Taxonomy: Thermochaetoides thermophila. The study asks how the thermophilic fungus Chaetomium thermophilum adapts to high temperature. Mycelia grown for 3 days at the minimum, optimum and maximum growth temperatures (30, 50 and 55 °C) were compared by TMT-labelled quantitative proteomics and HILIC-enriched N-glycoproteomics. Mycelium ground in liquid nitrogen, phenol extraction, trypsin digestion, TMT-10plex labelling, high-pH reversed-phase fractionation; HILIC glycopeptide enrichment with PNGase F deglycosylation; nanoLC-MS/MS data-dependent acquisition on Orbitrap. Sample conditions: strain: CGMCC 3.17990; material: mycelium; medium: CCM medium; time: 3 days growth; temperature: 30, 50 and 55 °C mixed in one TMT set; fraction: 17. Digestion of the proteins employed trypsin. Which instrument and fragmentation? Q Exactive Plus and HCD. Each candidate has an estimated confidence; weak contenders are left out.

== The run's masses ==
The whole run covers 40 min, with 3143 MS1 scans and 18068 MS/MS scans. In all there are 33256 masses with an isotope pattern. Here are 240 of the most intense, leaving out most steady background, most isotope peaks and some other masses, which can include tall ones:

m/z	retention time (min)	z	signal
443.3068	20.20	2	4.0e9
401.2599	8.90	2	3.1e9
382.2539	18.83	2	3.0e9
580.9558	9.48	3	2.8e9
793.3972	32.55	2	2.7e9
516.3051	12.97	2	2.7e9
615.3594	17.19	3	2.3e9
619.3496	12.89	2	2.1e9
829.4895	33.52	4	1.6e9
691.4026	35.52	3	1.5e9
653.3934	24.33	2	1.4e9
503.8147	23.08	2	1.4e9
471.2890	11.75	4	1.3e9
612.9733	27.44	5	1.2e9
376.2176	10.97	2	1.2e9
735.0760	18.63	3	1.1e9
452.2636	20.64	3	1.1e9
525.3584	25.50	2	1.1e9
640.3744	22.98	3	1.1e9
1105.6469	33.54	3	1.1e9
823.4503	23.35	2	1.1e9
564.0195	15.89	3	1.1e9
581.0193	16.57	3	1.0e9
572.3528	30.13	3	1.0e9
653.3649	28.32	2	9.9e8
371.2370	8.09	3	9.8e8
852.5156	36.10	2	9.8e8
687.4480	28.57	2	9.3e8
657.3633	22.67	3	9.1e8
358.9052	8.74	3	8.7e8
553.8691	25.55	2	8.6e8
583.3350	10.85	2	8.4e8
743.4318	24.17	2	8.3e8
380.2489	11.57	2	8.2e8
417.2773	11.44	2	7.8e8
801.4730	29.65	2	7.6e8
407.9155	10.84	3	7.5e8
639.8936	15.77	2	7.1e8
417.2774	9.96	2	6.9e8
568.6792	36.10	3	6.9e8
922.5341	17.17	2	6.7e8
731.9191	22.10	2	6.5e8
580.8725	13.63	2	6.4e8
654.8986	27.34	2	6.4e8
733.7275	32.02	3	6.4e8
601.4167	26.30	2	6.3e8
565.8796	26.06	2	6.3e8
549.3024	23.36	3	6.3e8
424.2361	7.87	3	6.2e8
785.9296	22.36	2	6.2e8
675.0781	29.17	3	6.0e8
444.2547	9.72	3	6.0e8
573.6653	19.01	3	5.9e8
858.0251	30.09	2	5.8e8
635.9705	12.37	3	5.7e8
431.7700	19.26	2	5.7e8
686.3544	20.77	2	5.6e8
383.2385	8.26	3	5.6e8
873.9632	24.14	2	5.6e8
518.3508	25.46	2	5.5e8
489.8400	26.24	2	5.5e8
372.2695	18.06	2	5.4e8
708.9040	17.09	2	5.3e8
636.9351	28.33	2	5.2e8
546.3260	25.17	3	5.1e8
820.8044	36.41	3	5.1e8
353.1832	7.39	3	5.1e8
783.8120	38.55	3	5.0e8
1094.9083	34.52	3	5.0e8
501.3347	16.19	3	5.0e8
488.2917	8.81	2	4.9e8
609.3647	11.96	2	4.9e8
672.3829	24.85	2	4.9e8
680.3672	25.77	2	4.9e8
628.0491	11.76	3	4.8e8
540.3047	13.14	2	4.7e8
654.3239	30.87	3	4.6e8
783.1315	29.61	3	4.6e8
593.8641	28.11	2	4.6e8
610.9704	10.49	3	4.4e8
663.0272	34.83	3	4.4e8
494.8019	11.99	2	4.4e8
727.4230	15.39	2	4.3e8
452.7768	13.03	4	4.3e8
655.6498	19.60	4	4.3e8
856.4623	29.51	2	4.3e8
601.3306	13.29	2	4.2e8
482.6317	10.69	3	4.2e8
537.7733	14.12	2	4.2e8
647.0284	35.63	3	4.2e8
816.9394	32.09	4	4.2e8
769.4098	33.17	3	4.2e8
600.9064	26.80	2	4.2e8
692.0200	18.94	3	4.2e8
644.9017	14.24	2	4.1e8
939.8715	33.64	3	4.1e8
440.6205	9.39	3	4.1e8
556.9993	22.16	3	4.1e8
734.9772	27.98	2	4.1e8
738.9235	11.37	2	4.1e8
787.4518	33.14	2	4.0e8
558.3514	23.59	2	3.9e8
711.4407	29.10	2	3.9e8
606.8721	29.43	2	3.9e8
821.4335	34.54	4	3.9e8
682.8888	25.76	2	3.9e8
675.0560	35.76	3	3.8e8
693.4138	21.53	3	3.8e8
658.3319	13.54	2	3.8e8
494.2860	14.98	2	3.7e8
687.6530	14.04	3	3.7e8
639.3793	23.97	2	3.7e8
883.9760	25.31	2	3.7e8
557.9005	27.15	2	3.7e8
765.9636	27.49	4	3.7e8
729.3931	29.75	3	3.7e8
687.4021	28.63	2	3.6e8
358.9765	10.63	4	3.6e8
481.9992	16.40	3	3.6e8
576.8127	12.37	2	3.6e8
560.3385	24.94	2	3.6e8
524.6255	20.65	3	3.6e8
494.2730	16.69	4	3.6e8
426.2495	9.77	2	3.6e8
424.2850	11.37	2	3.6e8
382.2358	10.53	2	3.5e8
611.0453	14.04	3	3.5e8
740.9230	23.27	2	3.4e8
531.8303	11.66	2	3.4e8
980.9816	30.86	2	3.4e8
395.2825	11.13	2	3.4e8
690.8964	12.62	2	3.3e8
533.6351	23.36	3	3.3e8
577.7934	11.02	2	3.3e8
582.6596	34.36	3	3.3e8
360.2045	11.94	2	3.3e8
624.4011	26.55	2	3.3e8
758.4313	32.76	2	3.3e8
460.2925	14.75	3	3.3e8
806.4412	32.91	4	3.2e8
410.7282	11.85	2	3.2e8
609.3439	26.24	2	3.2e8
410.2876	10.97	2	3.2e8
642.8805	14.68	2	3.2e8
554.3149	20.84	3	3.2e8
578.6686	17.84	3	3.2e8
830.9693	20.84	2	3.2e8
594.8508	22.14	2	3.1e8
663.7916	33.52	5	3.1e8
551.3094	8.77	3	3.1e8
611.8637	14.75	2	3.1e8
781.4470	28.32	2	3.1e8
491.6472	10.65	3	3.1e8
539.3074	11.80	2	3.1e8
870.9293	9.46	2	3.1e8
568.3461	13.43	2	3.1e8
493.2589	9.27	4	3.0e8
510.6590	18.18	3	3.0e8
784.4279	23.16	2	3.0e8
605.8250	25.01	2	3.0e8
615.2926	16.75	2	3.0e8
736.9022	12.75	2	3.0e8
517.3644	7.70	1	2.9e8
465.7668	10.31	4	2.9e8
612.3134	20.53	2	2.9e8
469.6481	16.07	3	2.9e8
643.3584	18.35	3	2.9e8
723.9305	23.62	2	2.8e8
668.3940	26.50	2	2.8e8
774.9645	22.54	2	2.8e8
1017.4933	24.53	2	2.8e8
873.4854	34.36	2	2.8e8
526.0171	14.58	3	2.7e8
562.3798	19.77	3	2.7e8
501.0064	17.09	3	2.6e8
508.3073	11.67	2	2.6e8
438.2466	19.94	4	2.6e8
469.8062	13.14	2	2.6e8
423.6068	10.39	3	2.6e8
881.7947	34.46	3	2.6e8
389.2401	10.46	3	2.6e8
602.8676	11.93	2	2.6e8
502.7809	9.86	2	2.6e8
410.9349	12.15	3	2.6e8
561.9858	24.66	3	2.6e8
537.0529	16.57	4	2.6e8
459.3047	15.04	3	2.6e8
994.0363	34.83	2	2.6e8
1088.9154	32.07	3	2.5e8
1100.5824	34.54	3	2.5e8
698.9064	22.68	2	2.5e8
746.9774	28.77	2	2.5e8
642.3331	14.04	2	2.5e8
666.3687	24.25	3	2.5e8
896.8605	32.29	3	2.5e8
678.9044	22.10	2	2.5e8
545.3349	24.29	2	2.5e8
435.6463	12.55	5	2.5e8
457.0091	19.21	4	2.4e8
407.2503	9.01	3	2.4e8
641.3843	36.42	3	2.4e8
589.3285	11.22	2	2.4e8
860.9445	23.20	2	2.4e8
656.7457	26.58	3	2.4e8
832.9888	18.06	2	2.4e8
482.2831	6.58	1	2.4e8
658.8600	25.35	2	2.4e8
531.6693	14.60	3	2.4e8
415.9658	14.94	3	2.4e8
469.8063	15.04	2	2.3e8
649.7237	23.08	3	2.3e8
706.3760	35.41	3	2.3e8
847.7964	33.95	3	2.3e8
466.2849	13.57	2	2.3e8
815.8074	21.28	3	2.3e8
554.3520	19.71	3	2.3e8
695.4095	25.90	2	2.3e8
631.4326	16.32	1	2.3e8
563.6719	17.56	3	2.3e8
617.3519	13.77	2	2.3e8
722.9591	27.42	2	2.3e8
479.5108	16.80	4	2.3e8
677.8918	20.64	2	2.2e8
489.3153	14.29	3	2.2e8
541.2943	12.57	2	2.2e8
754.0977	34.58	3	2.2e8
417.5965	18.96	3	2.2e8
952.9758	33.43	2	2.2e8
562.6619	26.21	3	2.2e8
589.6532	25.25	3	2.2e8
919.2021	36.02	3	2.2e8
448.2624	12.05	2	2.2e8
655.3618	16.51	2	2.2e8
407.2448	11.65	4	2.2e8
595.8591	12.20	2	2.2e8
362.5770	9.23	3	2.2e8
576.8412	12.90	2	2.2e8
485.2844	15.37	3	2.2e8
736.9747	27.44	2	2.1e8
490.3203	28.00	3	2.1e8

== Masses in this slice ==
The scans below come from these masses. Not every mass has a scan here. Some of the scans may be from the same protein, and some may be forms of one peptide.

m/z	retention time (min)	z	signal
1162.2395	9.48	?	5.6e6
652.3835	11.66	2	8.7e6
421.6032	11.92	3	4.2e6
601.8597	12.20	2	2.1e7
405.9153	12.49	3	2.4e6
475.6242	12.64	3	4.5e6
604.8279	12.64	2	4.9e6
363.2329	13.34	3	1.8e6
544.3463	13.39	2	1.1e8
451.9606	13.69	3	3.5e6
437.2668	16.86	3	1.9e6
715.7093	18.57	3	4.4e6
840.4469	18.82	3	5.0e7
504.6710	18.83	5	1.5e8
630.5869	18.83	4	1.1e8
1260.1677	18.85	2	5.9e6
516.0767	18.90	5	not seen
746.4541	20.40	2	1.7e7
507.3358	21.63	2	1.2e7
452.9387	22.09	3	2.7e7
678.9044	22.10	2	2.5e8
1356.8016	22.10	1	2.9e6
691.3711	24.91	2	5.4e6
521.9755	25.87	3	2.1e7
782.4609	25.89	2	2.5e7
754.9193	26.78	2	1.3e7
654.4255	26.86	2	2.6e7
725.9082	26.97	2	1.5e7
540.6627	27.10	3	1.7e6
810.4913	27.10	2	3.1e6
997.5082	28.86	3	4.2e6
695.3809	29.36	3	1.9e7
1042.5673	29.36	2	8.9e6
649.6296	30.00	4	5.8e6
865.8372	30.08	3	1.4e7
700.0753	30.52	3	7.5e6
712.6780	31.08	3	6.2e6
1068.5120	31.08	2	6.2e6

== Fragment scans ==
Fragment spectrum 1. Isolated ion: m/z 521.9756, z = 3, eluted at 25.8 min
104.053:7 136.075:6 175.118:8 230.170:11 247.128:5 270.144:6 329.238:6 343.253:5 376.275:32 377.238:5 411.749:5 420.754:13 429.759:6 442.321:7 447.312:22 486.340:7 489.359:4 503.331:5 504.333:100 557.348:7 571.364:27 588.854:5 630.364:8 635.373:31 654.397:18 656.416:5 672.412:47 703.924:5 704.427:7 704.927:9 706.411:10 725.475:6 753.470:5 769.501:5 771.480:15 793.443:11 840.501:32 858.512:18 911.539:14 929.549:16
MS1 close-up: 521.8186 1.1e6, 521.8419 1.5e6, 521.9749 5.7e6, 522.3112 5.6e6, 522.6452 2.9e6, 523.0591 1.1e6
Fragment matches:
  376.275 y1 +K(+229.16)
  447.312 y2 +A
  504.333 y3 +G
  635.373 y4 +M
  706.411 y5 +A
  793.443 y6 +S
  329.238 b1 +(+229.16)-V
  442.321 b2 +L
  571.364 b3 +E
  672.412 b4 +T
  771.480 b5 +V
  858.512 b6 +S
  929.549 b7 +A
  654.397 b4-H2O
  753.470 b5-H2O
  840.501 b6-H2O
  911.539 b7-H2O
  104.053 imm. M
  230.170 intact tag
Hits:
1. (+229.16)-VLETVSAMGAK(+229.16): confident

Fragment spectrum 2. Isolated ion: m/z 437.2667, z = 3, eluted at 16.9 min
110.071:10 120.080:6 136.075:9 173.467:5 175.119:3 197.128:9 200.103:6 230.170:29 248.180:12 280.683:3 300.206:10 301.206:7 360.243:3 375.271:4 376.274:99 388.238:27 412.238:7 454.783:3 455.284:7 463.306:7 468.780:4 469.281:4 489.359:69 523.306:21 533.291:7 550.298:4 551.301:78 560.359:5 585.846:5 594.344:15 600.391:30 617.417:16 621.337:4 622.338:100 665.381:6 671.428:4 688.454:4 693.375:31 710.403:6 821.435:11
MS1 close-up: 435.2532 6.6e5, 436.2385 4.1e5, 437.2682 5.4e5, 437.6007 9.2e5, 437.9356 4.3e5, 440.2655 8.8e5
Fragment matches:
  376.274 y1 +K(+229.16)
  489.359 y2 +L
  617.417 y3 +Q
  688.454 y4 +A
  301.206 b1 +(+229.16)-A
  388.238 b2 +S
  551.301 b3 +Y
  622.338 b4 +A
  693.375 b5 +A
  821.435 b6 +Q
  600.391 y3-NH3
  671.428 y4-NH3
  533.291 b3-H2O
  360.243 a2
  523.306 a3
  594.344 a4
  665.381 a5
  200.103 int AQ
  136.075 imm. Y
  230.170 intact tag
Hits:
1. (+229.16)-ASYAAQLK(+229.16): confident

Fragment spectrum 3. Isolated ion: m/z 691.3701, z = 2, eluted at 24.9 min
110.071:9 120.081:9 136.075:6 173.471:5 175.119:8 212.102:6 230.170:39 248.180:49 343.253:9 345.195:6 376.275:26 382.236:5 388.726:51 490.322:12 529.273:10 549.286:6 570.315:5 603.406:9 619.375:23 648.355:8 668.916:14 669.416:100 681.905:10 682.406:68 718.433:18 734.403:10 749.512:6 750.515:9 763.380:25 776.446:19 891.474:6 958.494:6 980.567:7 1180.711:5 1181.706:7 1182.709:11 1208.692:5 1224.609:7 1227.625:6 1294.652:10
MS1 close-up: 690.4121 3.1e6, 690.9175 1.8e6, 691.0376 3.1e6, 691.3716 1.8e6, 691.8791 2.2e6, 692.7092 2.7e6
Fragment matches: nothing assigned
Hits: unidentified

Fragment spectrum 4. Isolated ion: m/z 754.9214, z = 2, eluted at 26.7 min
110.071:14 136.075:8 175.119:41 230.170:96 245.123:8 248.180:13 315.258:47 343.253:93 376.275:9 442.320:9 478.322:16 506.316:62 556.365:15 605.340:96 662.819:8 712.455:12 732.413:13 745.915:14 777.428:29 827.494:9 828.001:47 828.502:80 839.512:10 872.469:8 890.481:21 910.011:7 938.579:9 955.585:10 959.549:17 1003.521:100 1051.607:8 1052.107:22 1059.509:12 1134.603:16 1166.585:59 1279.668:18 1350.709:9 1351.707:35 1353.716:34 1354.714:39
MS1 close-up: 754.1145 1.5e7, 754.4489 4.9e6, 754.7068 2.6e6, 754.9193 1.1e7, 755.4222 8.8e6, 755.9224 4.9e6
Fragment matches:
  175.119 y1 +R
  777.428 y7
  1003.521 y9 +PE
  1166.585 y10 +Y
  343.253 b1 +(+229.16)-L
  506.316 b2 +Y
  732.413 b4 +PE
  890.481 b6 +GT
  1134.603 b8 +LM
  245.123 y2-NH3
  872.469 b6-H2O
  315.258 a1
  478.322 a2
  745.915 precursor-H2O 2+
  136.075 imm. Y
  230.170 intact tag
Hits:
1. (+229.16)-LYPEGTLMLSR: confident

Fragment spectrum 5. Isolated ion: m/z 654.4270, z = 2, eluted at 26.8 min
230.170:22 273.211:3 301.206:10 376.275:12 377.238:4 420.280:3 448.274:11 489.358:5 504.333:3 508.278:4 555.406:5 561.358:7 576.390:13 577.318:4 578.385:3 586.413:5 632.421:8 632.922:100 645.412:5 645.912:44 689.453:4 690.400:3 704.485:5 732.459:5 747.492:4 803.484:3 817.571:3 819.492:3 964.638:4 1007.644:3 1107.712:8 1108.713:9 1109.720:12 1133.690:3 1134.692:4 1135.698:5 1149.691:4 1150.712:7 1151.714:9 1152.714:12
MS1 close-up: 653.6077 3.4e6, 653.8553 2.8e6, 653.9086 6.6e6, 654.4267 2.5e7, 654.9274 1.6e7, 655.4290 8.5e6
Fragment matches: nothing assigned
Hits: unidentified

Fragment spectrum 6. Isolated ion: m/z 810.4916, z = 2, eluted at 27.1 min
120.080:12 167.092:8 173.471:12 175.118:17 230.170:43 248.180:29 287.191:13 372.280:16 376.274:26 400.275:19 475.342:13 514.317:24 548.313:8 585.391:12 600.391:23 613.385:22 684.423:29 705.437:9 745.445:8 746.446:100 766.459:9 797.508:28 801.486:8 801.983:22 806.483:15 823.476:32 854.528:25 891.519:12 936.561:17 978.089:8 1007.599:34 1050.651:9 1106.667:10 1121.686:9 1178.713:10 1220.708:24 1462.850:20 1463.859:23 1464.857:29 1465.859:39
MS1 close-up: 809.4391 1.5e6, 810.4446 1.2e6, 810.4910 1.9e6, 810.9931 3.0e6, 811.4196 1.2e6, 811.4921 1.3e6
Fragment matches:
  175.118 y1 +R
  766.459 y8
  823.476 y9 +G
  936.561 y10 +L
  1007.599 y11 +A
  1106.667 y12 +V
  1220.708 y13 +N
  287.191 b1 +(+229.16)-G
  400.275 b2 +I
  514.317 b3 +N
  613.385 b4 +V
  684.423 b5 +A
  797.508 b6 +L
  854.528 b7 +G
  1050.651 b9 +PV
  1121.686 b10 +A
  1178.713 b11 +G
  372.280 a2
  585.391 a4
  801.486 precursor-H2O 2+
  801.983 precursor-NH3 2+
  230.170 intact tag
Hits:
1. (+229.16)-GINVALGPVAGPLGR: confident

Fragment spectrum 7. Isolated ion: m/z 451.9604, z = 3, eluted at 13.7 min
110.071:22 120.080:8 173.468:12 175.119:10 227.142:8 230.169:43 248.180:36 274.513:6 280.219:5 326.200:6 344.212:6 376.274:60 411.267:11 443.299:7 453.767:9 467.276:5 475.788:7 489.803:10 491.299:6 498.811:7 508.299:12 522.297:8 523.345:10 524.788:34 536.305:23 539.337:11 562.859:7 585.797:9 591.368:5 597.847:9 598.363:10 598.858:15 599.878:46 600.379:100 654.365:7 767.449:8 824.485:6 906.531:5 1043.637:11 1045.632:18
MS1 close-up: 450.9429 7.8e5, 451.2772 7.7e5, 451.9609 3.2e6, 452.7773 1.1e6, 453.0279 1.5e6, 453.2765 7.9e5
Fragment matches: nothing assigned
Hits: none found

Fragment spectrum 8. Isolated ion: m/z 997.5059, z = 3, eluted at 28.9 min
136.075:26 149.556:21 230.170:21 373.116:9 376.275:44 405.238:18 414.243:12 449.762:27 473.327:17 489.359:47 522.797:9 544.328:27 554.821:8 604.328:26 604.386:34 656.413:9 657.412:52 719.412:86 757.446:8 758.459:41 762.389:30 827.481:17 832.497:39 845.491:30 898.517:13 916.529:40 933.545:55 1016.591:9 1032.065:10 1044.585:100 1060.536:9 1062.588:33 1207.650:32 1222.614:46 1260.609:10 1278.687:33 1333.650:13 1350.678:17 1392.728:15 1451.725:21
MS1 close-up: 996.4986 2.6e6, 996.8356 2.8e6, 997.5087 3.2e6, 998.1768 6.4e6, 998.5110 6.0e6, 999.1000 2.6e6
Fragment matches:
  376.275 y1 +K(+229.16)
  489.359 y2 +L
  604.386 y3 +D
  719.412 y4 +D
  832.497 y5 +I
  933.545 y6 +T
  1062.588 y7 +E
  1222.614 y8 +C(+57.02)
  1350.678 y9 +Q
  1451.725 y10 +T
  544.328 b3 +(+229.16)-NSL
  657.412 b4 +L
  758.459 b5 +T
  845.491 b6 +S
  916.529 b7 +A
  1044.585 b8 +Q
  1207.650 b9 +Y
  1278.687 b10 +A
  1392.728 b11 +N
  1333.650 y9-NH3
  827.481 b6-H2O
  898.517 b7-H2O
  1016.591 a8
  136.075 imm. Y
  230.170 intact tag
Hits:
1. (+229.16)-NSLLTSAQYANM(+15.99)TQC(+57.02)ETIDDLK(+229.16): probable

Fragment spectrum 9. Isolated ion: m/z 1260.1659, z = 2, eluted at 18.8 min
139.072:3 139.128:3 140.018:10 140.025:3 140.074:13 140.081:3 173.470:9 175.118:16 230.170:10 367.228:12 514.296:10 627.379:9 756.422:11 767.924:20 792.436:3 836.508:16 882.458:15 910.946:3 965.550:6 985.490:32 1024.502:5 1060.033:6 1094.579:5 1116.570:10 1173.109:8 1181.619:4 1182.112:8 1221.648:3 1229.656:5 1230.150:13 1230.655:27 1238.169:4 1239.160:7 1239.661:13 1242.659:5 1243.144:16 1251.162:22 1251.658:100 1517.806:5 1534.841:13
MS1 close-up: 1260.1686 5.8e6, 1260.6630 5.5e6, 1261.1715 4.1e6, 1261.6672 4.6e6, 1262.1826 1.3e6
Fragment matches:
  175.118 y1 +R
  836.508 y7
  965.550 y8 +E
  1534.841 y13
  767.924 y13 2+
  882.458 y16 2+ +GGD
  367.228 b1 +(+229.16)-H
  514.296 b2 +F
  627.379 b3 +I
  756.422 b4 +E
  985.490 b7 +GGD
  910.946 b14 2+
  1024.502 b16 2+ +IN
  1060.033 b17 2+ +A
  1116.570 b18 2+ +L
  1173.109 b19 2+ +I
  1517.806 y13-NH3
  1251.162 precursor-H2O 2+
  1251.658 precursor-NH3 2+
  230.170 intact tag
Hits:
1. (+229.16)-HFIEGGDLGNREEHINALIR: confident

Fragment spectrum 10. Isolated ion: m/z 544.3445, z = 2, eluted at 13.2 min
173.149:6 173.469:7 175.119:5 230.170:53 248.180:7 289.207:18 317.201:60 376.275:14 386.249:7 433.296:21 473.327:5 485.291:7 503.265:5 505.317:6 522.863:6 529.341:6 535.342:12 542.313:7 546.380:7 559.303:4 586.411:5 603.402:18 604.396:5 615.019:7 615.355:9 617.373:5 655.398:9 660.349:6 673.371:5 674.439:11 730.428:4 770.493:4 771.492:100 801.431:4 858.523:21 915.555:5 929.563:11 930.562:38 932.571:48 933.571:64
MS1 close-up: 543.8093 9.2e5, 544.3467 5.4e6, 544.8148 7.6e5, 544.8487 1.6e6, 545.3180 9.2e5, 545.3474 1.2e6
Fragment matches:
  376.275 y1 +K(+229.16)
  433.296 y2 +G
  546.380 y3 +L
  603.402 y4 +G
  674.439 y5 +A
  771.492 y6 +P
  386.249 y6 2+
  317.201 b1 +(+229.16)-S
  485.291 b3 +PA
  542.313 b4 +G
  655.398 b5 +L
  289.207 a1
  535.342 precursor-H2O 2+
  230.170 intact tag
Hits:
1. (+229.16)-SPAGLGK(+229.16): confident

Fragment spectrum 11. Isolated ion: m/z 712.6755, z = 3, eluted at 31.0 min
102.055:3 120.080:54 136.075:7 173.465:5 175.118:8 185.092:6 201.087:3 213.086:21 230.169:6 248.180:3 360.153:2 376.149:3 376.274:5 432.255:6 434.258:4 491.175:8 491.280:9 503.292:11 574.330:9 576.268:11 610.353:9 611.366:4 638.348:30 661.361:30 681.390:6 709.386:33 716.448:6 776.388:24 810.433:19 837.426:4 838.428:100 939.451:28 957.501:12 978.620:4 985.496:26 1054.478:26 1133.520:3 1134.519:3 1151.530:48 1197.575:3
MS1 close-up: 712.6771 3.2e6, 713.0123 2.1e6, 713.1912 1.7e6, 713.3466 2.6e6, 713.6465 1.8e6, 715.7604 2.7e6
Fragment matches:
  175.118 y1 +R
  432.255 y4 +SAV
  503.292 y5 +A
  574.330 y6 +A
  661.361 y7 +S
  776.388 y8 +D
  939.451 y9 +Y
  1054.478 y10 +D
  1151.530 y11 +P
  576.268 y11 2+
  434.258 b2 +(+229.16)-GF
  491.280 b3 +G
  638.348 b4 +F
  709.386 b5 +A
  838.428 b6 +E
  985.496 b7 +F
  1197.575 b9 +PD
  1133.520 y11-H2O
  610.353 a4
  681.390 a5
  810.433 a6
  957.501 a7
  185.092 int PD-CO
  201.087 int AE
  213.086 int PD
  360.153 int FPD
  376.149 int PDY
  491.175 int PDYD
  102.055 imm. E
  120.080 imm. F
  136.075 imm. Y
  230.169 intact tag
  1134.519 y11-H2O isotope
Hits:
1. (+229.16)-GFGFAEFPDYDSAASAVR: confident

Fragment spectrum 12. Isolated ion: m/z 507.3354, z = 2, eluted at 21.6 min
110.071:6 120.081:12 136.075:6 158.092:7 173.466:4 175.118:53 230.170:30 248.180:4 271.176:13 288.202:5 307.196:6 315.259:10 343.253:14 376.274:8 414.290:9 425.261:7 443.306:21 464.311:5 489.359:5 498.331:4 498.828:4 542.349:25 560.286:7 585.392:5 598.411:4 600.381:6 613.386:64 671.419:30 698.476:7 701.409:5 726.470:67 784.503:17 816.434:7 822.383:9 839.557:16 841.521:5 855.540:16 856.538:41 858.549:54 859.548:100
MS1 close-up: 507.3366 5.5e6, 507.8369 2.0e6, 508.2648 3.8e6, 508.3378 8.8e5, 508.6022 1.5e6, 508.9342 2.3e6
Fragment matches:
  175.118 y1 +R
  288.202 y2 +I
  600.381 y5 +QAL
  671.419 y6 +A
  343.253 b1 +(+229.16)-L
  414.290 b2 +A
  542.349 b3 +Q
  613.386 b4 +A
  726.470 b5 +L
  839.557 b6 +I
  158.092 y1-NH3
  271.176 y2-NH3
  315.259 a1
  585.392 a4
  698.476 a5
  498.331 precursor-H2O 2+
  498.828 precursor-NH3 2+
  230.170 intact tag
Hits:
1. (+229.16)-LAQALIR: confident

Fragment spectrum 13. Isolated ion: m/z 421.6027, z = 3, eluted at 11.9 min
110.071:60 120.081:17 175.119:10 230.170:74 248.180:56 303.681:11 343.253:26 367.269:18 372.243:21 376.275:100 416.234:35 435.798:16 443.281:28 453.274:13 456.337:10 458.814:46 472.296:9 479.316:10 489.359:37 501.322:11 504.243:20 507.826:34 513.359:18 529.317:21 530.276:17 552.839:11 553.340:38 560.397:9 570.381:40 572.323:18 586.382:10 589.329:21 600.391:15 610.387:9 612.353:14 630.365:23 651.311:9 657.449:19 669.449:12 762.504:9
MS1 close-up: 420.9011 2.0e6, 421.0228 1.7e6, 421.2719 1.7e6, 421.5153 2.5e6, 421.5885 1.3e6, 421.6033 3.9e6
Fragment matches:
  376.275 y1 +K(+229.16)
  489.359 y2 +L
  560.397 y3 +A
  657.449 y4 +P
  303.681 b3 2+ +(+229.16)-YGR
  589.329 b3-NH3
  230.170 intact tag
Hits:
1. (+229.16)-YGRPALK(+229.16): probable

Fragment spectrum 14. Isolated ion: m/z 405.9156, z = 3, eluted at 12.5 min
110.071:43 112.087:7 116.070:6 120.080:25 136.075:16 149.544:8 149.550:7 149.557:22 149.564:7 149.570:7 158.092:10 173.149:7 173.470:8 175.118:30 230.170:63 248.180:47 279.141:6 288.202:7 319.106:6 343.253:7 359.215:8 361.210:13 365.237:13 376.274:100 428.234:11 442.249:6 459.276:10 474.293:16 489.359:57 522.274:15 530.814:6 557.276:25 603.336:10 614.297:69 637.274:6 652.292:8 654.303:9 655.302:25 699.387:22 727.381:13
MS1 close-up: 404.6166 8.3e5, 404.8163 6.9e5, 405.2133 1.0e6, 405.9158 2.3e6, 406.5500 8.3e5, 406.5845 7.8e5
Fragment matches:
  376.274 y1 +K(+229.16)
  489.359 y2 +I
  442.249 b2 +(+229.16)-DP
  557.276 b3 +D
  614.297 b4 +G
  727.381 b5 +I
  699.387 a5
  230.170 intact tag
Hits:
1. (+229.16)-DPDGIIK(+229.16): likely

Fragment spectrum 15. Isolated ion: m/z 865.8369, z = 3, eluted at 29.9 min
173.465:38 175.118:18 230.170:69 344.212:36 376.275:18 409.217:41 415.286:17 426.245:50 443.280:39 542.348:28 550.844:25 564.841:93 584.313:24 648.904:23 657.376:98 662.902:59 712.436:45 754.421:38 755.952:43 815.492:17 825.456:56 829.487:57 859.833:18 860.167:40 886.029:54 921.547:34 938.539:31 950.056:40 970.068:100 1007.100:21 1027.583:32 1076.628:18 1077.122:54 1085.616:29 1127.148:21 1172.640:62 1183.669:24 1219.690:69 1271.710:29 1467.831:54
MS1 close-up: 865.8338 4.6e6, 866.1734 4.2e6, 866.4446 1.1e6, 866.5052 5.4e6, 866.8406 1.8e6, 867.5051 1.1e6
Fragment matches:
  175.118 y1 +R
  426.245 y4 +PPG
  584.313 y6 +SA
  754.421 y8 +GI
  825.456 y9 +A
  938.539 y10 +I
  1085.616 y11 +F
  1172.640 y12 +S
  1271.710 y13 +V
  1467.831 y15 +PV
  970.068 y18 2+ +GGK(+229.16)
  1027.583 y19 2+ +N(+0.98)
  1077.122 y20 2+ +V
  344.212 b1 +(+229.16)-N
  443.280 b2 +V
  542.348 b3 +V
  657.376 b4 +N(+0.98)
  564.841 b7 2+ +GGK(+229.16)
  662.902 b9 2+ +PV
  712.436 b10 2+ +V
  755.952 b11 2+ +S
  829.487 b12 2+ +F
  886.029 b13 2+ +I
  921.547 b14 2+ +A
  950.056 b15 2+ +G
  409.217 y4-NH3
  1076.628 b18-H2O 2+
  415.286 a2
  859.833 precursor-H2O 3+
  860.167 precursor-NH3 3+
  230.170 intact tag
Hits:
1. (+229.16)-NVVN(+0.98)GGK(+229.16)PVVSFIAGISAPPGR: confident

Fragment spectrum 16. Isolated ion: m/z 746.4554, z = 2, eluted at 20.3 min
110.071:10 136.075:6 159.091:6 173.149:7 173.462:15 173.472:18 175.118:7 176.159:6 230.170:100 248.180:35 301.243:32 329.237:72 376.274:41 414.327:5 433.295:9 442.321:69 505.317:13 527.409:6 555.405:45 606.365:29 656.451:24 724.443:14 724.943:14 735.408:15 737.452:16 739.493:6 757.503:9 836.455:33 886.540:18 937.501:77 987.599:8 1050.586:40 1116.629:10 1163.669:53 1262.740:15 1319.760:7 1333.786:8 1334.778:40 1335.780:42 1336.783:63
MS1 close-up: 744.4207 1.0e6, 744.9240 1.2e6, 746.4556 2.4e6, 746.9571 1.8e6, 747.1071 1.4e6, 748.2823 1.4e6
Fragment matches:
  376.274 y1 +K(+229.16)
  505.317 y2 +E
  606.365 y3 +T
  735.408 y4 +E
  836.455 y5 +T
  937.501 y6 +T
  1050.586 y7 +I
  1163.669 y8 +L
  329.237 b1 +(+229.16)-V
  442.321 b2 +L
  555.405 b3 +I
  656.451 b4 +T
  757.503 b5 +T
  886.540 b6 +E
  1116.629 b8 +TE
  739.493 b5-H2O
  301.243 a1
  414.327 a2
  527.409 a3
  737.452 precursor-H2O 2+
  230.170 intact tag
Hits:
1. (+229.16)-VLITTETEK(+229.16): confident

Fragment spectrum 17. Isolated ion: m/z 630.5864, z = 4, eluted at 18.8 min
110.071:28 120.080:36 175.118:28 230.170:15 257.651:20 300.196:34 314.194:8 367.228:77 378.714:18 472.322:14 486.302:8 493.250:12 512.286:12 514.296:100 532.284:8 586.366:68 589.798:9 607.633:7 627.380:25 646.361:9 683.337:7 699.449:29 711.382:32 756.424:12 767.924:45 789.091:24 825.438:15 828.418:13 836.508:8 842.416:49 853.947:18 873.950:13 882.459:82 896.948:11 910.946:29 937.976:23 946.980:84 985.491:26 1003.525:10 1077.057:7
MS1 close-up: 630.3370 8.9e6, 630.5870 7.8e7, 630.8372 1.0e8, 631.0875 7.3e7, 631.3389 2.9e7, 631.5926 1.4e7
The same neutral mass as scan 9, at another charge and at about the same time. The peaks in common include that scan's b3, b4, b7, b14 2+, y1, y7, y13 2+ and y16 2+.
Fragment matches:
  175.118 y1 +R
  472.322 y4 +ALI
  586.366 y5 +N
  699.449 y6 +I
  836.508 y7 +H
  711.382 y12 2+
  767.924 y13 2+ +L
  512.286 y13 3+
  825.438 y14 2+ +D
  853.947 y15 2+ +G
  882.459 y16 2+ +G
  946.980 y17 2+ +E
  1003.525 y18 2+ +I
  1077.057 y19 2+ +F
  367.228 b1 +(+229.16)-H
  514.296 b2 +F
  257.651 b2 2+
  627.380 b3 +I
  314.194 b3 2+
  756.424 b4 +E
  378.714 b4 2+
  985.491 b7 +GGD
  493.250 b7 2+
  842.416 b13 2+
  910.946 b14 2+ +H
  607.633 b14 3+
  683.337 b16 3+ +IN
  873.950 y16-NH3 2+
  937.976 y17-H2O 2+
  486.302 a2
  110.071 imm. H
  120.080 imm. F
  230.170 intact tag
Hits:
1. (+229.16)-HFIEGGDLGNREEHINALIR: confident

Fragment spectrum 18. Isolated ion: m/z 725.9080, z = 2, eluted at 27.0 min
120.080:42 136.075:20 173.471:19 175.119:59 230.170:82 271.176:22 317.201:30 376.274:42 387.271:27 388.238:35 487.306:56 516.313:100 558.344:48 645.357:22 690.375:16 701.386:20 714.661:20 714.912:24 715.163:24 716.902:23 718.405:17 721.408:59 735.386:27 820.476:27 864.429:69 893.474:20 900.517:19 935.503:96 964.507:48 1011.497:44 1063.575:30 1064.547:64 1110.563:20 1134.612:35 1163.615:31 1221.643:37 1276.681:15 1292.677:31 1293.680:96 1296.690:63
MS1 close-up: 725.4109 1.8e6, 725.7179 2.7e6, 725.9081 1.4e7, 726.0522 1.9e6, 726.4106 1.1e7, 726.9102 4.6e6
Fragment matches:
  175.119 y1 +R
  387.271 y3 +VI
  516.313 y4 +E
  893.474 y7 +YVD
  964.507 y8 +A
  1063.575 y9 +V
  1134.612 y10 +A
  317.201 b1 +(+229.16)-S
  388.238 b2 +A
  487.306 b3 +V
  558.344 b4 +A
  721.408 b5 +Y
  820.476 b6 +V
  935.503 b7 +D
  1064.547 b8 +E
  1163.615 b9 +V
  271.176 y2-NH3
  716.902 precursor-H2O 2+
  136.075 imm. Y
  230.170 intact tag
Hits:
1. (+229.16)-SAVAYVDEVIR: confident

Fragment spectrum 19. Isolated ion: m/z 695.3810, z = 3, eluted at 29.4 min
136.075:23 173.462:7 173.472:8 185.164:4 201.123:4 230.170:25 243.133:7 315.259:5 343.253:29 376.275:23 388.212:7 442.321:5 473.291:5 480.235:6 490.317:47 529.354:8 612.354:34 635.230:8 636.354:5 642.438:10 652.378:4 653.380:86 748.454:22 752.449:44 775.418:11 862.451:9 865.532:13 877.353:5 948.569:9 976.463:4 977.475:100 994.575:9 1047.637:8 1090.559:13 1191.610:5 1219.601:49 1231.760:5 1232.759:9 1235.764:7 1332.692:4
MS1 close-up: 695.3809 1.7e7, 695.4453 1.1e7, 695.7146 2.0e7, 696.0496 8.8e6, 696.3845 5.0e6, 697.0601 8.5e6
Fragment matches:
  376.275 y1 +K(+229.16)
  490.317 y2 +N
  653.380 y3 +Y
  752.449 y4 +V
  865.532 y5 +I
  994.575 y6 +E
  343.253 b1 +(+229.16)-L
  612.354 b4 +PGD
  775.418 b5 +Y
  862.451 b6 +S
  977.475 b7 +D
  1090.559 b8 +I
  1219.601 b9 +E
  1332.692 b10 +I
  473.291 y2-NH3
  636.354 y3-NH3
  315.259 a1
  1191.610 a9
  243.133 int IE
  635.230 int PGDYSD
  136.075 imm. Y
  230.170 intact tag
Hits:
1. (+229.16)-LPGDYSDIEIVYNK(+229.16): confident

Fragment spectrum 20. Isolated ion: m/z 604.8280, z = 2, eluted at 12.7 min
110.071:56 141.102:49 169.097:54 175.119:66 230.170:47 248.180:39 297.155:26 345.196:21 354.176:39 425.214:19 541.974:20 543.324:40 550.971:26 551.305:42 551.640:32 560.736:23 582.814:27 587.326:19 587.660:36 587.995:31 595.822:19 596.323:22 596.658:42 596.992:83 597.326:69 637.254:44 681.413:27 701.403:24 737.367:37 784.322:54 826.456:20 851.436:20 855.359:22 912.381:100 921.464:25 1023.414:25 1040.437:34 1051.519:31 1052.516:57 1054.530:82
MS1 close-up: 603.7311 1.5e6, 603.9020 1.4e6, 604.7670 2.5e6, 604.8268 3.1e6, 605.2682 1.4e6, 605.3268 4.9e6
Fragment matches:
  175.119 y1 +R
  737.367 b5
  921.464 b7 +PS
  595.822 precursor-H2O 2+
  596.323 precursor-NH3 2+
  230.170 intact tag
Hits:
1. (+229.16)-SMSTTPSIR: probable

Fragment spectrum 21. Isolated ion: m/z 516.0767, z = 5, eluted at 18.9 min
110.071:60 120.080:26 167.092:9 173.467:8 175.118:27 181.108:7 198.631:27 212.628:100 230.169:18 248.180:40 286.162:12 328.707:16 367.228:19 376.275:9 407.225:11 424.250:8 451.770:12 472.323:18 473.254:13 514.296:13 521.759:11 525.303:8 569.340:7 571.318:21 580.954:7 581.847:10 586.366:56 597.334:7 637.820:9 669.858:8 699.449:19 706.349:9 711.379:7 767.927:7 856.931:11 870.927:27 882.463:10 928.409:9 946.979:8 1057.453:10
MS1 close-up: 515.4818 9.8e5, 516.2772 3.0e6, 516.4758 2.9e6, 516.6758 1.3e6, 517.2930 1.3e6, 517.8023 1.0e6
Compared with scan 9, the neutral mass is about 57.03 Da heavier. Shared peaks include that scan's y1, y13 2+ and y16 2+. Moved by the same mass: that scan's b1 to 424.250, b2 to 571.318.
Fragment matches:
  175.118 y1 +R
  472.323 y4 +ALI
  586.366 y5 +N
  699.449 y6 +I
  711.379 y12 2+
  767.927 y13 2+ +L
  882.463 y16 2+ +GGD
  946.979 y17 2+ +E
  424.250 b1 +(+229.16)-H(+57.02)
  212.628 b1 2+
  571.318 b2 +F
  286.162 b2 2+
  407.225 b4 2+ +IE
  521.759 b7 2+ +GGD
  870.927 b13 2+
  580.954 b13 3+
  569.340 y5-NH3
  110.071 imm. H
  120.080 imm. F
  230.169 intact tag
Hits:
1. (+229.16)-H(+57.02)FIEGGDLGNREEHINALIR: probable

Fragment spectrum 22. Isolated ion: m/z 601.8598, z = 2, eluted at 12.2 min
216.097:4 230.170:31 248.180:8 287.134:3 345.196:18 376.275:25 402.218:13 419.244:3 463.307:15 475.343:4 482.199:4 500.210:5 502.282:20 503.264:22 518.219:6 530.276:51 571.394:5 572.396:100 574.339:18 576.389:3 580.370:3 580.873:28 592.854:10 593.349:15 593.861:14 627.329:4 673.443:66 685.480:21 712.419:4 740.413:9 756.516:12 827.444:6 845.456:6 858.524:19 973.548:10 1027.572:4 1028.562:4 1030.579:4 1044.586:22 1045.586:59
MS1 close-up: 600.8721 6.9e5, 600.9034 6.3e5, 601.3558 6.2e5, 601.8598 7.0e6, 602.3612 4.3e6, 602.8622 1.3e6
Fragment matches:
  376.275 y1 +K(+229.16)
  463.307 y2 +S
  576.389 y3 +L
  673.443 y4 +P
  530.276 b3 +(+229.16)-ENG
  627.329 b4 +P
  740.413 b5 +L
  827.444 b6 +S
  502.282 a3
  712.419 a5
  592.854 precursor-H2O 2+
  593.349 precursor-NH3 2+
  230.170 intact tag
Hits:
1. (+229.16)-ENGPLSK(+229.16): unlikely

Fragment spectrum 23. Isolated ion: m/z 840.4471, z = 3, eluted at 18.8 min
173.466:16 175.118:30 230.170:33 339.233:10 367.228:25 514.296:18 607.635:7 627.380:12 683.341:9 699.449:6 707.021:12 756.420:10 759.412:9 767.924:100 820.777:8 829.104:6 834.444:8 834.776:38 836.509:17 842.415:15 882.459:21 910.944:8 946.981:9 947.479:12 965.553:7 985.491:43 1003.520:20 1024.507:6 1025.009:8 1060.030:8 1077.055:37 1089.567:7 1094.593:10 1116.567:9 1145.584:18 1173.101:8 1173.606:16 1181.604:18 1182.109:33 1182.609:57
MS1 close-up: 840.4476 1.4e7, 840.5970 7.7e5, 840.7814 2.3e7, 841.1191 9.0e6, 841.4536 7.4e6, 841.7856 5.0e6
The same neutral mass as scan 9, in a different charge state and at about the same time. Recurring here: scan 9's b17 2+, b18 2+, b19 2+, y1, y7, y8, y13 2+ and y16 2+.
Fragment matches:
  175.118 y1 +R
  699.449 y6
  836.509 y7 +H
  965.553 y8 +E
  1094.593 y9 +E
  767.924 y13 2+
  882.459 y16 2+ +GGD
  946.981 y17 2+ +E
  1003.520 y18 2+ +I
  1077.055 y19 2+ +F
  367.228 b1 +(+229.16)-H
  514.296 b2 +F
  627.380 b3 +I
  756.420 b4 +E
  985.491 b7 +GGD
  842.415 b13 2+
  910.944 b14 2+ +H
  1024.507 b16 2+ +IN
  1060.030 b17 2+ +A
  1116.567 b18 2+ +L
  1173.101 b19 2+ +I
  759.412 y13-NH3 2+
  339.233 a1
  834.444 precursor-H2O 3+
  834.776 precursor-NH3 3+
  230.170 intact tag
  947.479 y17 2+ isotope
  1025.009 b16 2+ isotope
  1173.606 b19 2+ isotope
Hits:
1. (+229.16)-HFIEGGDLGNREEHINALIR: confident

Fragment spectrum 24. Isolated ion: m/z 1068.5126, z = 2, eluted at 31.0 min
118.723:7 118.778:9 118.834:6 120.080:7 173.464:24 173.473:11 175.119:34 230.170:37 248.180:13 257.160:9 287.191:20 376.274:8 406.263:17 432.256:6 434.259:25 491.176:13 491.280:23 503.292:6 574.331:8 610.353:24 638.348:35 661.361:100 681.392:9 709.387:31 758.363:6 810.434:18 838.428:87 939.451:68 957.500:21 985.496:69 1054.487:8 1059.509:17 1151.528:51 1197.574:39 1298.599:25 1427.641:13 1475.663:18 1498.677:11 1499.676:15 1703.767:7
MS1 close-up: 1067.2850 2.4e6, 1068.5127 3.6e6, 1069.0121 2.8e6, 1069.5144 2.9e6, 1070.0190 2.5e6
Same neutral mass as scan 11, at another charge and at about the same time. The peaks in common include scan 11's y1, y4, y5, y6, y7, y9, y10 and y11.
Fragment matches:
  175.119 y1 +R
  432.256 y4 +SAV
  503.292 y5 +A
  574.331 y6 +A
  661.361 y7 +S
  939.451 y9 +YD
  1054.487 y10 +D
  1151.528 y11 +P
  1298.599 y12 +F
  1427.641 y13 +E
  1498.677 y14 +A
  287.191 b1 +(+229.16)-G
  434.259 b2 +F
  491.280 b3 +G
  638.348 b4 +F
  709.387 b5 +A
  838.428 b6 +E
  985.496 b7 +F
  1197.574 b9 +PD
  1475.663 b11 +YD
  257.160 y2-NH3
  406.263 a2
  610.353 a4
  681.392 a5
  810.434 a6
  957.500 a7
  1059.509 precursor-H2O 2+
  491.176 int PDYD
  120.080 imm. F
  230.170 intact tag
  1499.676 y14 isotope
Hits:
1. (+229.16)-GFGFAEFPDYDSAASAVR: confident

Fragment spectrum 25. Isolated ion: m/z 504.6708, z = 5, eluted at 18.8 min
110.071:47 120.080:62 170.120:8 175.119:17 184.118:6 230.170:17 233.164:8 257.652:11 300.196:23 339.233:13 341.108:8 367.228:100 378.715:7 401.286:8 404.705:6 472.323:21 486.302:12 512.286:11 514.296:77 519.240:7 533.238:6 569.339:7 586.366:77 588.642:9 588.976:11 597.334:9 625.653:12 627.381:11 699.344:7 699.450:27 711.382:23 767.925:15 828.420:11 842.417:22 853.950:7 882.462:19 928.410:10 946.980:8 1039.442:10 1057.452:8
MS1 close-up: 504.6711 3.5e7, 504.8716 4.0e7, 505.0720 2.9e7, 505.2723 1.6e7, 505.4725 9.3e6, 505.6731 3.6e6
The same neutral mass as scan 9, at another charge and at about the same time. Recurring here: scan 9's b1, b2, b3, y1, y13 2+ and y16 2+.
Fragment matches:
  175.119 y1 +R
  401.286 y3 +LI
  472.323 y4 +A
  586.366 y5 +N
  699.450 y6 +I
  711.382 y12 2+
  767.925 y13 2+ +L
  512.286 y13 3+
  853.950 y15 2+ +GD
  882.462 y16 2+ +G
  588.642 y16 3+
  946.980 y17 2+ +E
  367.228 b1 +(+229.16)-H
  184.118 b1 2+
  514.296 b2 +F
  257.652 b2 2+
  627.381 b3 +I
  378.715 b4 2+ +E
  842.417 b13 2+
  569.339 y5-NH3
  339.233 a1
  486.302 a2
  110.071 imm. H
  120.080 imm. F
  230.170 intact tag
  588.976 y16 3+ isotope
Hits:
1. (+229.16)-HFIEGGDLGNREEHINALIR: confident

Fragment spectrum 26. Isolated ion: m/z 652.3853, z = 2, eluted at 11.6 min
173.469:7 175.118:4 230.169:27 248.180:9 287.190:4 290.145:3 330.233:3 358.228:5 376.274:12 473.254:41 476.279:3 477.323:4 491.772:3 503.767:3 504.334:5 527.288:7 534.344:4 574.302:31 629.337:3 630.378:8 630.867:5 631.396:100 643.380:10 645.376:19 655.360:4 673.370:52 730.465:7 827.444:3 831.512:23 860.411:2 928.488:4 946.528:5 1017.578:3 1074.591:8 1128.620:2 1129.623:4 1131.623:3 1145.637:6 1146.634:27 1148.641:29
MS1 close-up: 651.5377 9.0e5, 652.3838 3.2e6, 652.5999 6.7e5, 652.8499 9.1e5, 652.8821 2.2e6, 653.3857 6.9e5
Fragment matches:
  376.274 y1 +K(+229.16)
  477.323 y2 +T
  534.344 y3 +G
  631.396 y4 +P
  730.465 y5 +V
  831.512 y6 +T
  1017.578 y8 +AD
  287.190 b1 +(+229.16)-G
  358.228 b2 +A
  473.254 b3 +D
  574.302 b4 +T
  673.370 b5 +V
  827.444 b7 +PG
  928.488 b8 +T
  655.360 b5-H2O
  330.233 a2
  645.376 a5
  643.380 precursor-H2O 2+
  230.169 intact tag
Hits:
1. (+229.16)-GADTVPGTK(+229.16): confident

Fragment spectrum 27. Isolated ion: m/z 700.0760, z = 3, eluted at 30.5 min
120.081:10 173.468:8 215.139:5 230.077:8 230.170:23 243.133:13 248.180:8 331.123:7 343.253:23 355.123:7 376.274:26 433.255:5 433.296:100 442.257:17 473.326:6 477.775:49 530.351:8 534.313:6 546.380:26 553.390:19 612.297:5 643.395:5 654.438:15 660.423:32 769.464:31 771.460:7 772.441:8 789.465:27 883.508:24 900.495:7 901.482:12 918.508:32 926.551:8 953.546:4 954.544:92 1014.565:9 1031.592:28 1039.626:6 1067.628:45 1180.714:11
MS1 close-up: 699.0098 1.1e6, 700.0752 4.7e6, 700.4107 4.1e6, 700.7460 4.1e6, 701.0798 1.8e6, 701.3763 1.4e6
Fragment matches:
  376.274 y1 +K(+229.16)
  433.296 y2 +G
  546.380 y3 +L
  660.423 y4 +N
  789.465 y5 +E
  918.508 y6 +E
  1031.592 y7 +I
  343.253 b1 +(+229.16)-I
  553.390 b3 +PL
  654.438 b4 +T
  769.464 b5 +D
  883.508 b6 +N
  954.544 b7 +A
  1067.628 b8 +I
  1180.714 b9 +I
  643.395 y4-NH3
  771.460 y5-H2O
  772.441 y5-NH3
  900.495 y6-H2O
  901.482 y6-NH3
  1014.565 y7-NH3
  926.551 a7
  1039.626 a8
  215.139 int LT
  230.077 int DN
  243.133 int IE
  331.123 int TDN
  612.297 int PLTDNA
  230.170 intact tag
Hits:
1. (+229.16)-IPLTDNAIIEENLGK(+229.16): confident

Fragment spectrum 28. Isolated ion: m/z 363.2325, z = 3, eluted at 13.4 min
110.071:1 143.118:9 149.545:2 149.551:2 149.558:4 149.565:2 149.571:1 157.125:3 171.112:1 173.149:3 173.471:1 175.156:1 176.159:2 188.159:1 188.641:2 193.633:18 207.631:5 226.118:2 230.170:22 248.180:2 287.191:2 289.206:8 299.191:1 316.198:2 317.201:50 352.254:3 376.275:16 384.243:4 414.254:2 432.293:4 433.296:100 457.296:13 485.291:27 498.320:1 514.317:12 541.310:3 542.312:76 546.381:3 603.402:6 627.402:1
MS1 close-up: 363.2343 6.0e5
Same neutral mass as scan 10, at another charge and at about the same time. Shared peaks include scan 10's b1, b3, b4, y1, y2, y3 and y4.
Fragment matches:
  376.275 y1 +K(+229.16)
  188.641 y1 2+
  433.296 y2 +G
  546.381 y3 +L
  603.402 y4 +G
  317.201 b1 +(+229.16)-S
  414.254 b2 +P
  485.291 b3 +A
  542.312 b4 +G
  289.206 a1
  457.296 a3
  514.317 a4
  143.118 int GL-CO
  171.112 int GL
  226.118 int PAG
  230.170 intact tag
Hits:
1. (+229.16)-SPAGLGK(+229.16): confident

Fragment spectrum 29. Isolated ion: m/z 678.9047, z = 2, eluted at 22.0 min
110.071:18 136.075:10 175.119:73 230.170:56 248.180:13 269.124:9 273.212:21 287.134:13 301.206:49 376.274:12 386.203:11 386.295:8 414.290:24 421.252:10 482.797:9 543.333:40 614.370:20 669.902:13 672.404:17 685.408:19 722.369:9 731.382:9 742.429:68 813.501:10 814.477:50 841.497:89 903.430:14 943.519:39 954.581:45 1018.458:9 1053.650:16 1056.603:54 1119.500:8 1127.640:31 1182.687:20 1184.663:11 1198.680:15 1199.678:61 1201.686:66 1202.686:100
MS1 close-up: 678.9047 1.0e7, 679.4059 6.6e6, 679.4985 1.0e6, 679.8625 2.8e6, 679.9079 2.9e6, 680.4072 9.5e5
Fragment matches:
  175.119 y1 +R
  672.404 y6
  814.477 y8 +AA
  943.519 y9 +E
  1056.603 y10 +L
  301.206 b1 +(+229.16)-A
  414.290 b2 +L
  543.333 b3 +E
  614.370 b4 +A
  685.408 b5 +A
  742.429 b6 +G
  841.497 b7 +V
  954.581 b8 +I
  1053.650 b9 +V
  1182.687 b10 +E
  287.134 y2-NH3
  386.203 y3-NH3
  273.212 a1
  386.295 a2
  813.501 a7
  669.902 precursor-H2O 2+
  230.170 intact tag
Hits:
1. (+229.16)-ALEAAGVIVER: confident

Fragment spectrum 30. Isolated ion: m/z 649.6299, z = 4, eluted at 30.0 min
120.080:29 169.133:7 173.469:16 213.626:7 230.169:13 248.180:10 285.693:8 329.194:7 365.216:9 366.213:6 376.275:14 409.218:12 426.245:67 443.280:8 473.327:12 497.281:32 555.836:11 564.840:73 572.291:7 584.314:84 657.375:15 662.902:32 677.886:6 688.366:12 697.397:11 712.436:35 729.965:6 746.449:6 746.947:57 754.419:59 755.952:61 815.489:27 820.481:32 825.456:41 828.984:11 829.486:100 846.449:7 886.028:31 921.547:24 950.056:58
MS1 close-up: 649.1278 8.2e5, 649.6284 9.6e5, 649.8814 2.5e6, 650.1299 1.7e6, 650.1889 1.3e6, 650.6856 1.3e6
The same neutral mass as scan 15, in a different charge state and at about the same time. The peaks in common include scan 15's b12 2+, b13 2+, b14 2+, b15 2+, y4, y6, y8 and y9.
Fragment matches:
  329.194 y3 +PGR
  426.245 y4 +P
  213.626 y4 2+
  497.281 y5 +A
  584.314 y6 +S
  697.397 y7 +I
  754.419 y8 +G
  825.456 y9 +A
  443.280 b2 +(+229.16)-NV
  657.375 b4 +VN(+0.98)
  564.840 b7 2+ +GGK(+229.16)
  662.902 b9 2+ +PV
  712.436 b10 2+ +V
  755.952 b11 2+ +S
  829.486 b12 2+ +F
  886.028 b13 2+ +I
  921.547 b14 2+ +A
  950.056 b15 2+ +G
  409.218 y4-NH3
  555.836 b7-H2O 2+
  746.947 b11-H2O 2+
  820.481 b12-H2O 2+
  120.080 imm. F
  230.169 intact tag
Hits:
1. (+229.16)-NVVN(+0.98)GGK(+229.16)PVVSFIAGISAPPGR: probable

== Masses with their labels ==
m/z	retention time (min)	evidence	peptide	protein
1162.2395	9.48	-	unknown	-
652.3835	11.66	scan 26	(+229.16)-GADTVPGTK(+229.16)	Amine oxidase domain-containing protein (G0SCL6)
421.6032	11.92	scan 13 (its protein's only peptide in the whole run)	(+229.16)-YGRPALK(+229.16)	Uncharacterized protein (G0RXS0) (rests on one peptide)
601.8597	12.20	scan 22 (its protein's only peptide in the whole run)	(+229.16)-ENGPLSK(+229.16) (only a guess)	Putative ubiquitin-protein (G0SHP6), if the peptide is right (rests on one peptide)
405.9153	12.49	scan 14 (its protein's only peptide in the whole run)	(+229.16)-DPDGIIK(+229.16) (uncertain)	Arrestin C-terminal-like domain-containing protein (G0RY35), if the peptide is right (rests on one peptide)
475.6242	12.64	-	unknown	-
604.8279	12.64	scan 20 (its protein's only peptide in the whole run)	(+229.16)-SMSTTPSIR	PH-response regulator protein palI/RIM9 (G0S129) (rests on one peptide)
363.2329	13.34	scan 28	(+229.16)-SPAGLGK(+229.16)	Succinate--CoA ligase [ADP-forming] subunit alpha, mitochondrial (G0SH58)
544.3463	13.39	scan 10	(+229.16)-SPAGLGK(+229.16)	Succinate--CoA ligase [ADP-forming] subunit alpha, mitochondrial (G0SH58)
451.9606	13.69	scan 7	unknown	-
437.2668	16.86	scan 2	(+229.16)-ASYAAQLK(+229.16)	Putative polyadenylation factor (G0SCJ6)
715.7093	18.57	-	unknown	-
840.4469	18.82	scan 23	(+229.16)-HFIEGGDLGNREEHINALIR	60S ribosomal protein l7-like protein (G0SFL0)
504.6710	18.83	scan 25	(+229.16)-HFIEGGDLGNREEHINALIR	60S ribosomal protein l7-like protein (G0SFL0)
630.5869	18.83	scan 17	(+229.16)-HFIEGGDLGNREEHINALIR	60S ribosomal protein l7-like protein (G0SFL0)
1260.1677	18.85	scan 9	(+229.16)-HFIEGGDLGNREEHINALIR	60S ribosomal protein l7-like protein (G0SFL0)
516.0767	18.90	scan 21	(+229.16)-H(+57.02)FIEGGDLGNREEHINALIR	60S ribosomal protein l7-like protein (G0SFL0)
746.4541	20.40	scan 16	(+229.16)-VLITTETEK(+229.16)	Amine oxidase domain-containing protein (G0SCL6)
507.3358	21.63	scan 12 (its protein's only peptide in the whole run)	(+229.16)-LAQALIR	RRM domain-containing protein (G0SFP4) (rests on one peptide)
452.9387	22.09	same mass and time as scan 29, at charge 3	(+229.16)-ALEAAGVIVER	Succinate--CoA ligase [ADP-forming] subunit alpha, mitochondrial (G0SH58)
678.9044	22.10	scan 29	(+229.16)-ALEAAGVIVER	Succinate--CoA ligase [ADP-forming] subunit alpha, mitochondrial (G0SH58)
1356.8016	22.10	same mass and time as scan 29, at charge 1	(+229.16)-ALEAAGVIVER	Succinate--CoA ligase [ADP-forming] subunit alpha, mitochondrial (G0SH58)
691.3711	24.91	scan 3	unknown	-
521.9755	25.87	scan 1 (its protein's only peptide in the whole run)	(+229.16)-VLETVSAMGAK(+229.16)	Endopeptidase inhibitor-like protein (G0RY13) (rests on one peptide)
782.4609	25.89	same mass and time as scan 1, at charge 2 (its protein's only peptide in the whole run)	(+229.16)-VLETVSAMGAK(+229.16)	Endopeptidase inhibitor-like protein (G0RY13) (rests on one peptide)
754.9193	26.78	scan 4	(+229.16)-LYPEGTLMLSR	V-type proton ATPase subunit (G0RYF7)
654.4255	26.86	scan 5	unknown	-
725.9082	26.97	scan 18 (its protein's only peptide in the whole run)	(+229.16)-SAVAYVDEVIR	Bacteriophage T5 Orf172 DNA-binding domain-containing protein (G0SH50) (rests on one peptide)
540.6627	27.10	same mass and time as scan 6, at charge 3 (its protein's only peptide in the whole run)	(+229.16)-GINVALGPVAGPLGR	Beta-glucosidase cel3A (G0S9P9) (rests on one peptide)
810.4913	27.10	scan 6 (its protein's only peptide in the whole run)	(+229.16)-GINVALGPVAGPLGR	Beta-glucosidase cel3A (G0S9P9) (rests on one peptide)
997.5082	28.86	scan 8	(+229.16)-NSLLTSAQYANM(+15.99)TQC(+57.02)ETIDDLK(+229.16)	V-type proton ATPase subunit (G0RYF7)
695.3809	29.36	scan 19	(+229.16)-LPGDYSDIEIVYNK(+229.16)	ATP synthase subunit gamma (G0SCM3)
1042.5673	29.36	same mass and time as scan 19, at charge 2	(+229.16)-LPGDYSDIEIVYNK(+229.16)	ATP synthase subunit gamma (G0SCM3)
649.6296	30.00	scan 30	(+229.16)-NVVN(+0.98)GGK(+229.16)PVVSFIAGISAPPGR	Succinate--CoA ligase [ADP-forming] subunit alpha, mitochondrial (G0SH58)
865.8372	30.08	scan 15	(+229.16)-NVVN(+0.98)GGK(+229.16)PVVSFIAGISAPPGR	Succinate--CoA ligase [ADP-forming] subunit alpha, mitochondrial (G0SH58)
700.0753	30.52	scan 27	(+229.16)-IPLTDNAIIEENLGK(+229.16)	60S ribosomal protein l7-like protein (G0SFL0)
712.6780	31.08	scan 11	(+229.16)-GFGFAEFPDYDSAASAVR	Putative polyadenylation factor (G0SCJ6)
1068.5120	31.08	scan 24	(+229.16)-GFGFAEFPDYDSAASAVR	Putative polyadenylation factor (G0SCJ6)

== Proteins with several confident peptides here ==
- Scans 2, 11 and 24: 2 peptides of Putative polyadenylation factor (CTHT_0057470, G0SCJ6, Chaetomium thermophilum). These scans cover residues 50-67 and 286-293 of its 294 residues.
- Scans 4 and 8: 2 peptides of V-type proton ATPase subunit (CTHT_0006530, G0RYF7, Chaetomium thermophilum). These scans cover residues 22-43 and 247-257 of its 365 residues.
- Scans 9, 17, 21, 23, 25 and 27: 2 peptides of 60S ribosomal protein l7-like protein (CTHT_0071220, G0SFL0, Chaetomium thermophilum). These scans cover residues 167-181 and 227-246 of its 249 residues.
- Scans 10, 15, 28, 29 and 30: 3 peptides of Succinate--CoA ligase [ADP-forming] subunit alpha, mitochondrial (CTHT_0068800, G0SH58, Chaetomium thermophilum). These scans cover residues 262-283 and 305-322 of its 334 residues.
- Scans 16 and 26: 2 peptides of Amine oxidase domain-containing protein (CTHT_0057670, G0SCL6, Chaetomium thermophilum). These scans cover residues 386-394 and 496-504 of its 698 residues.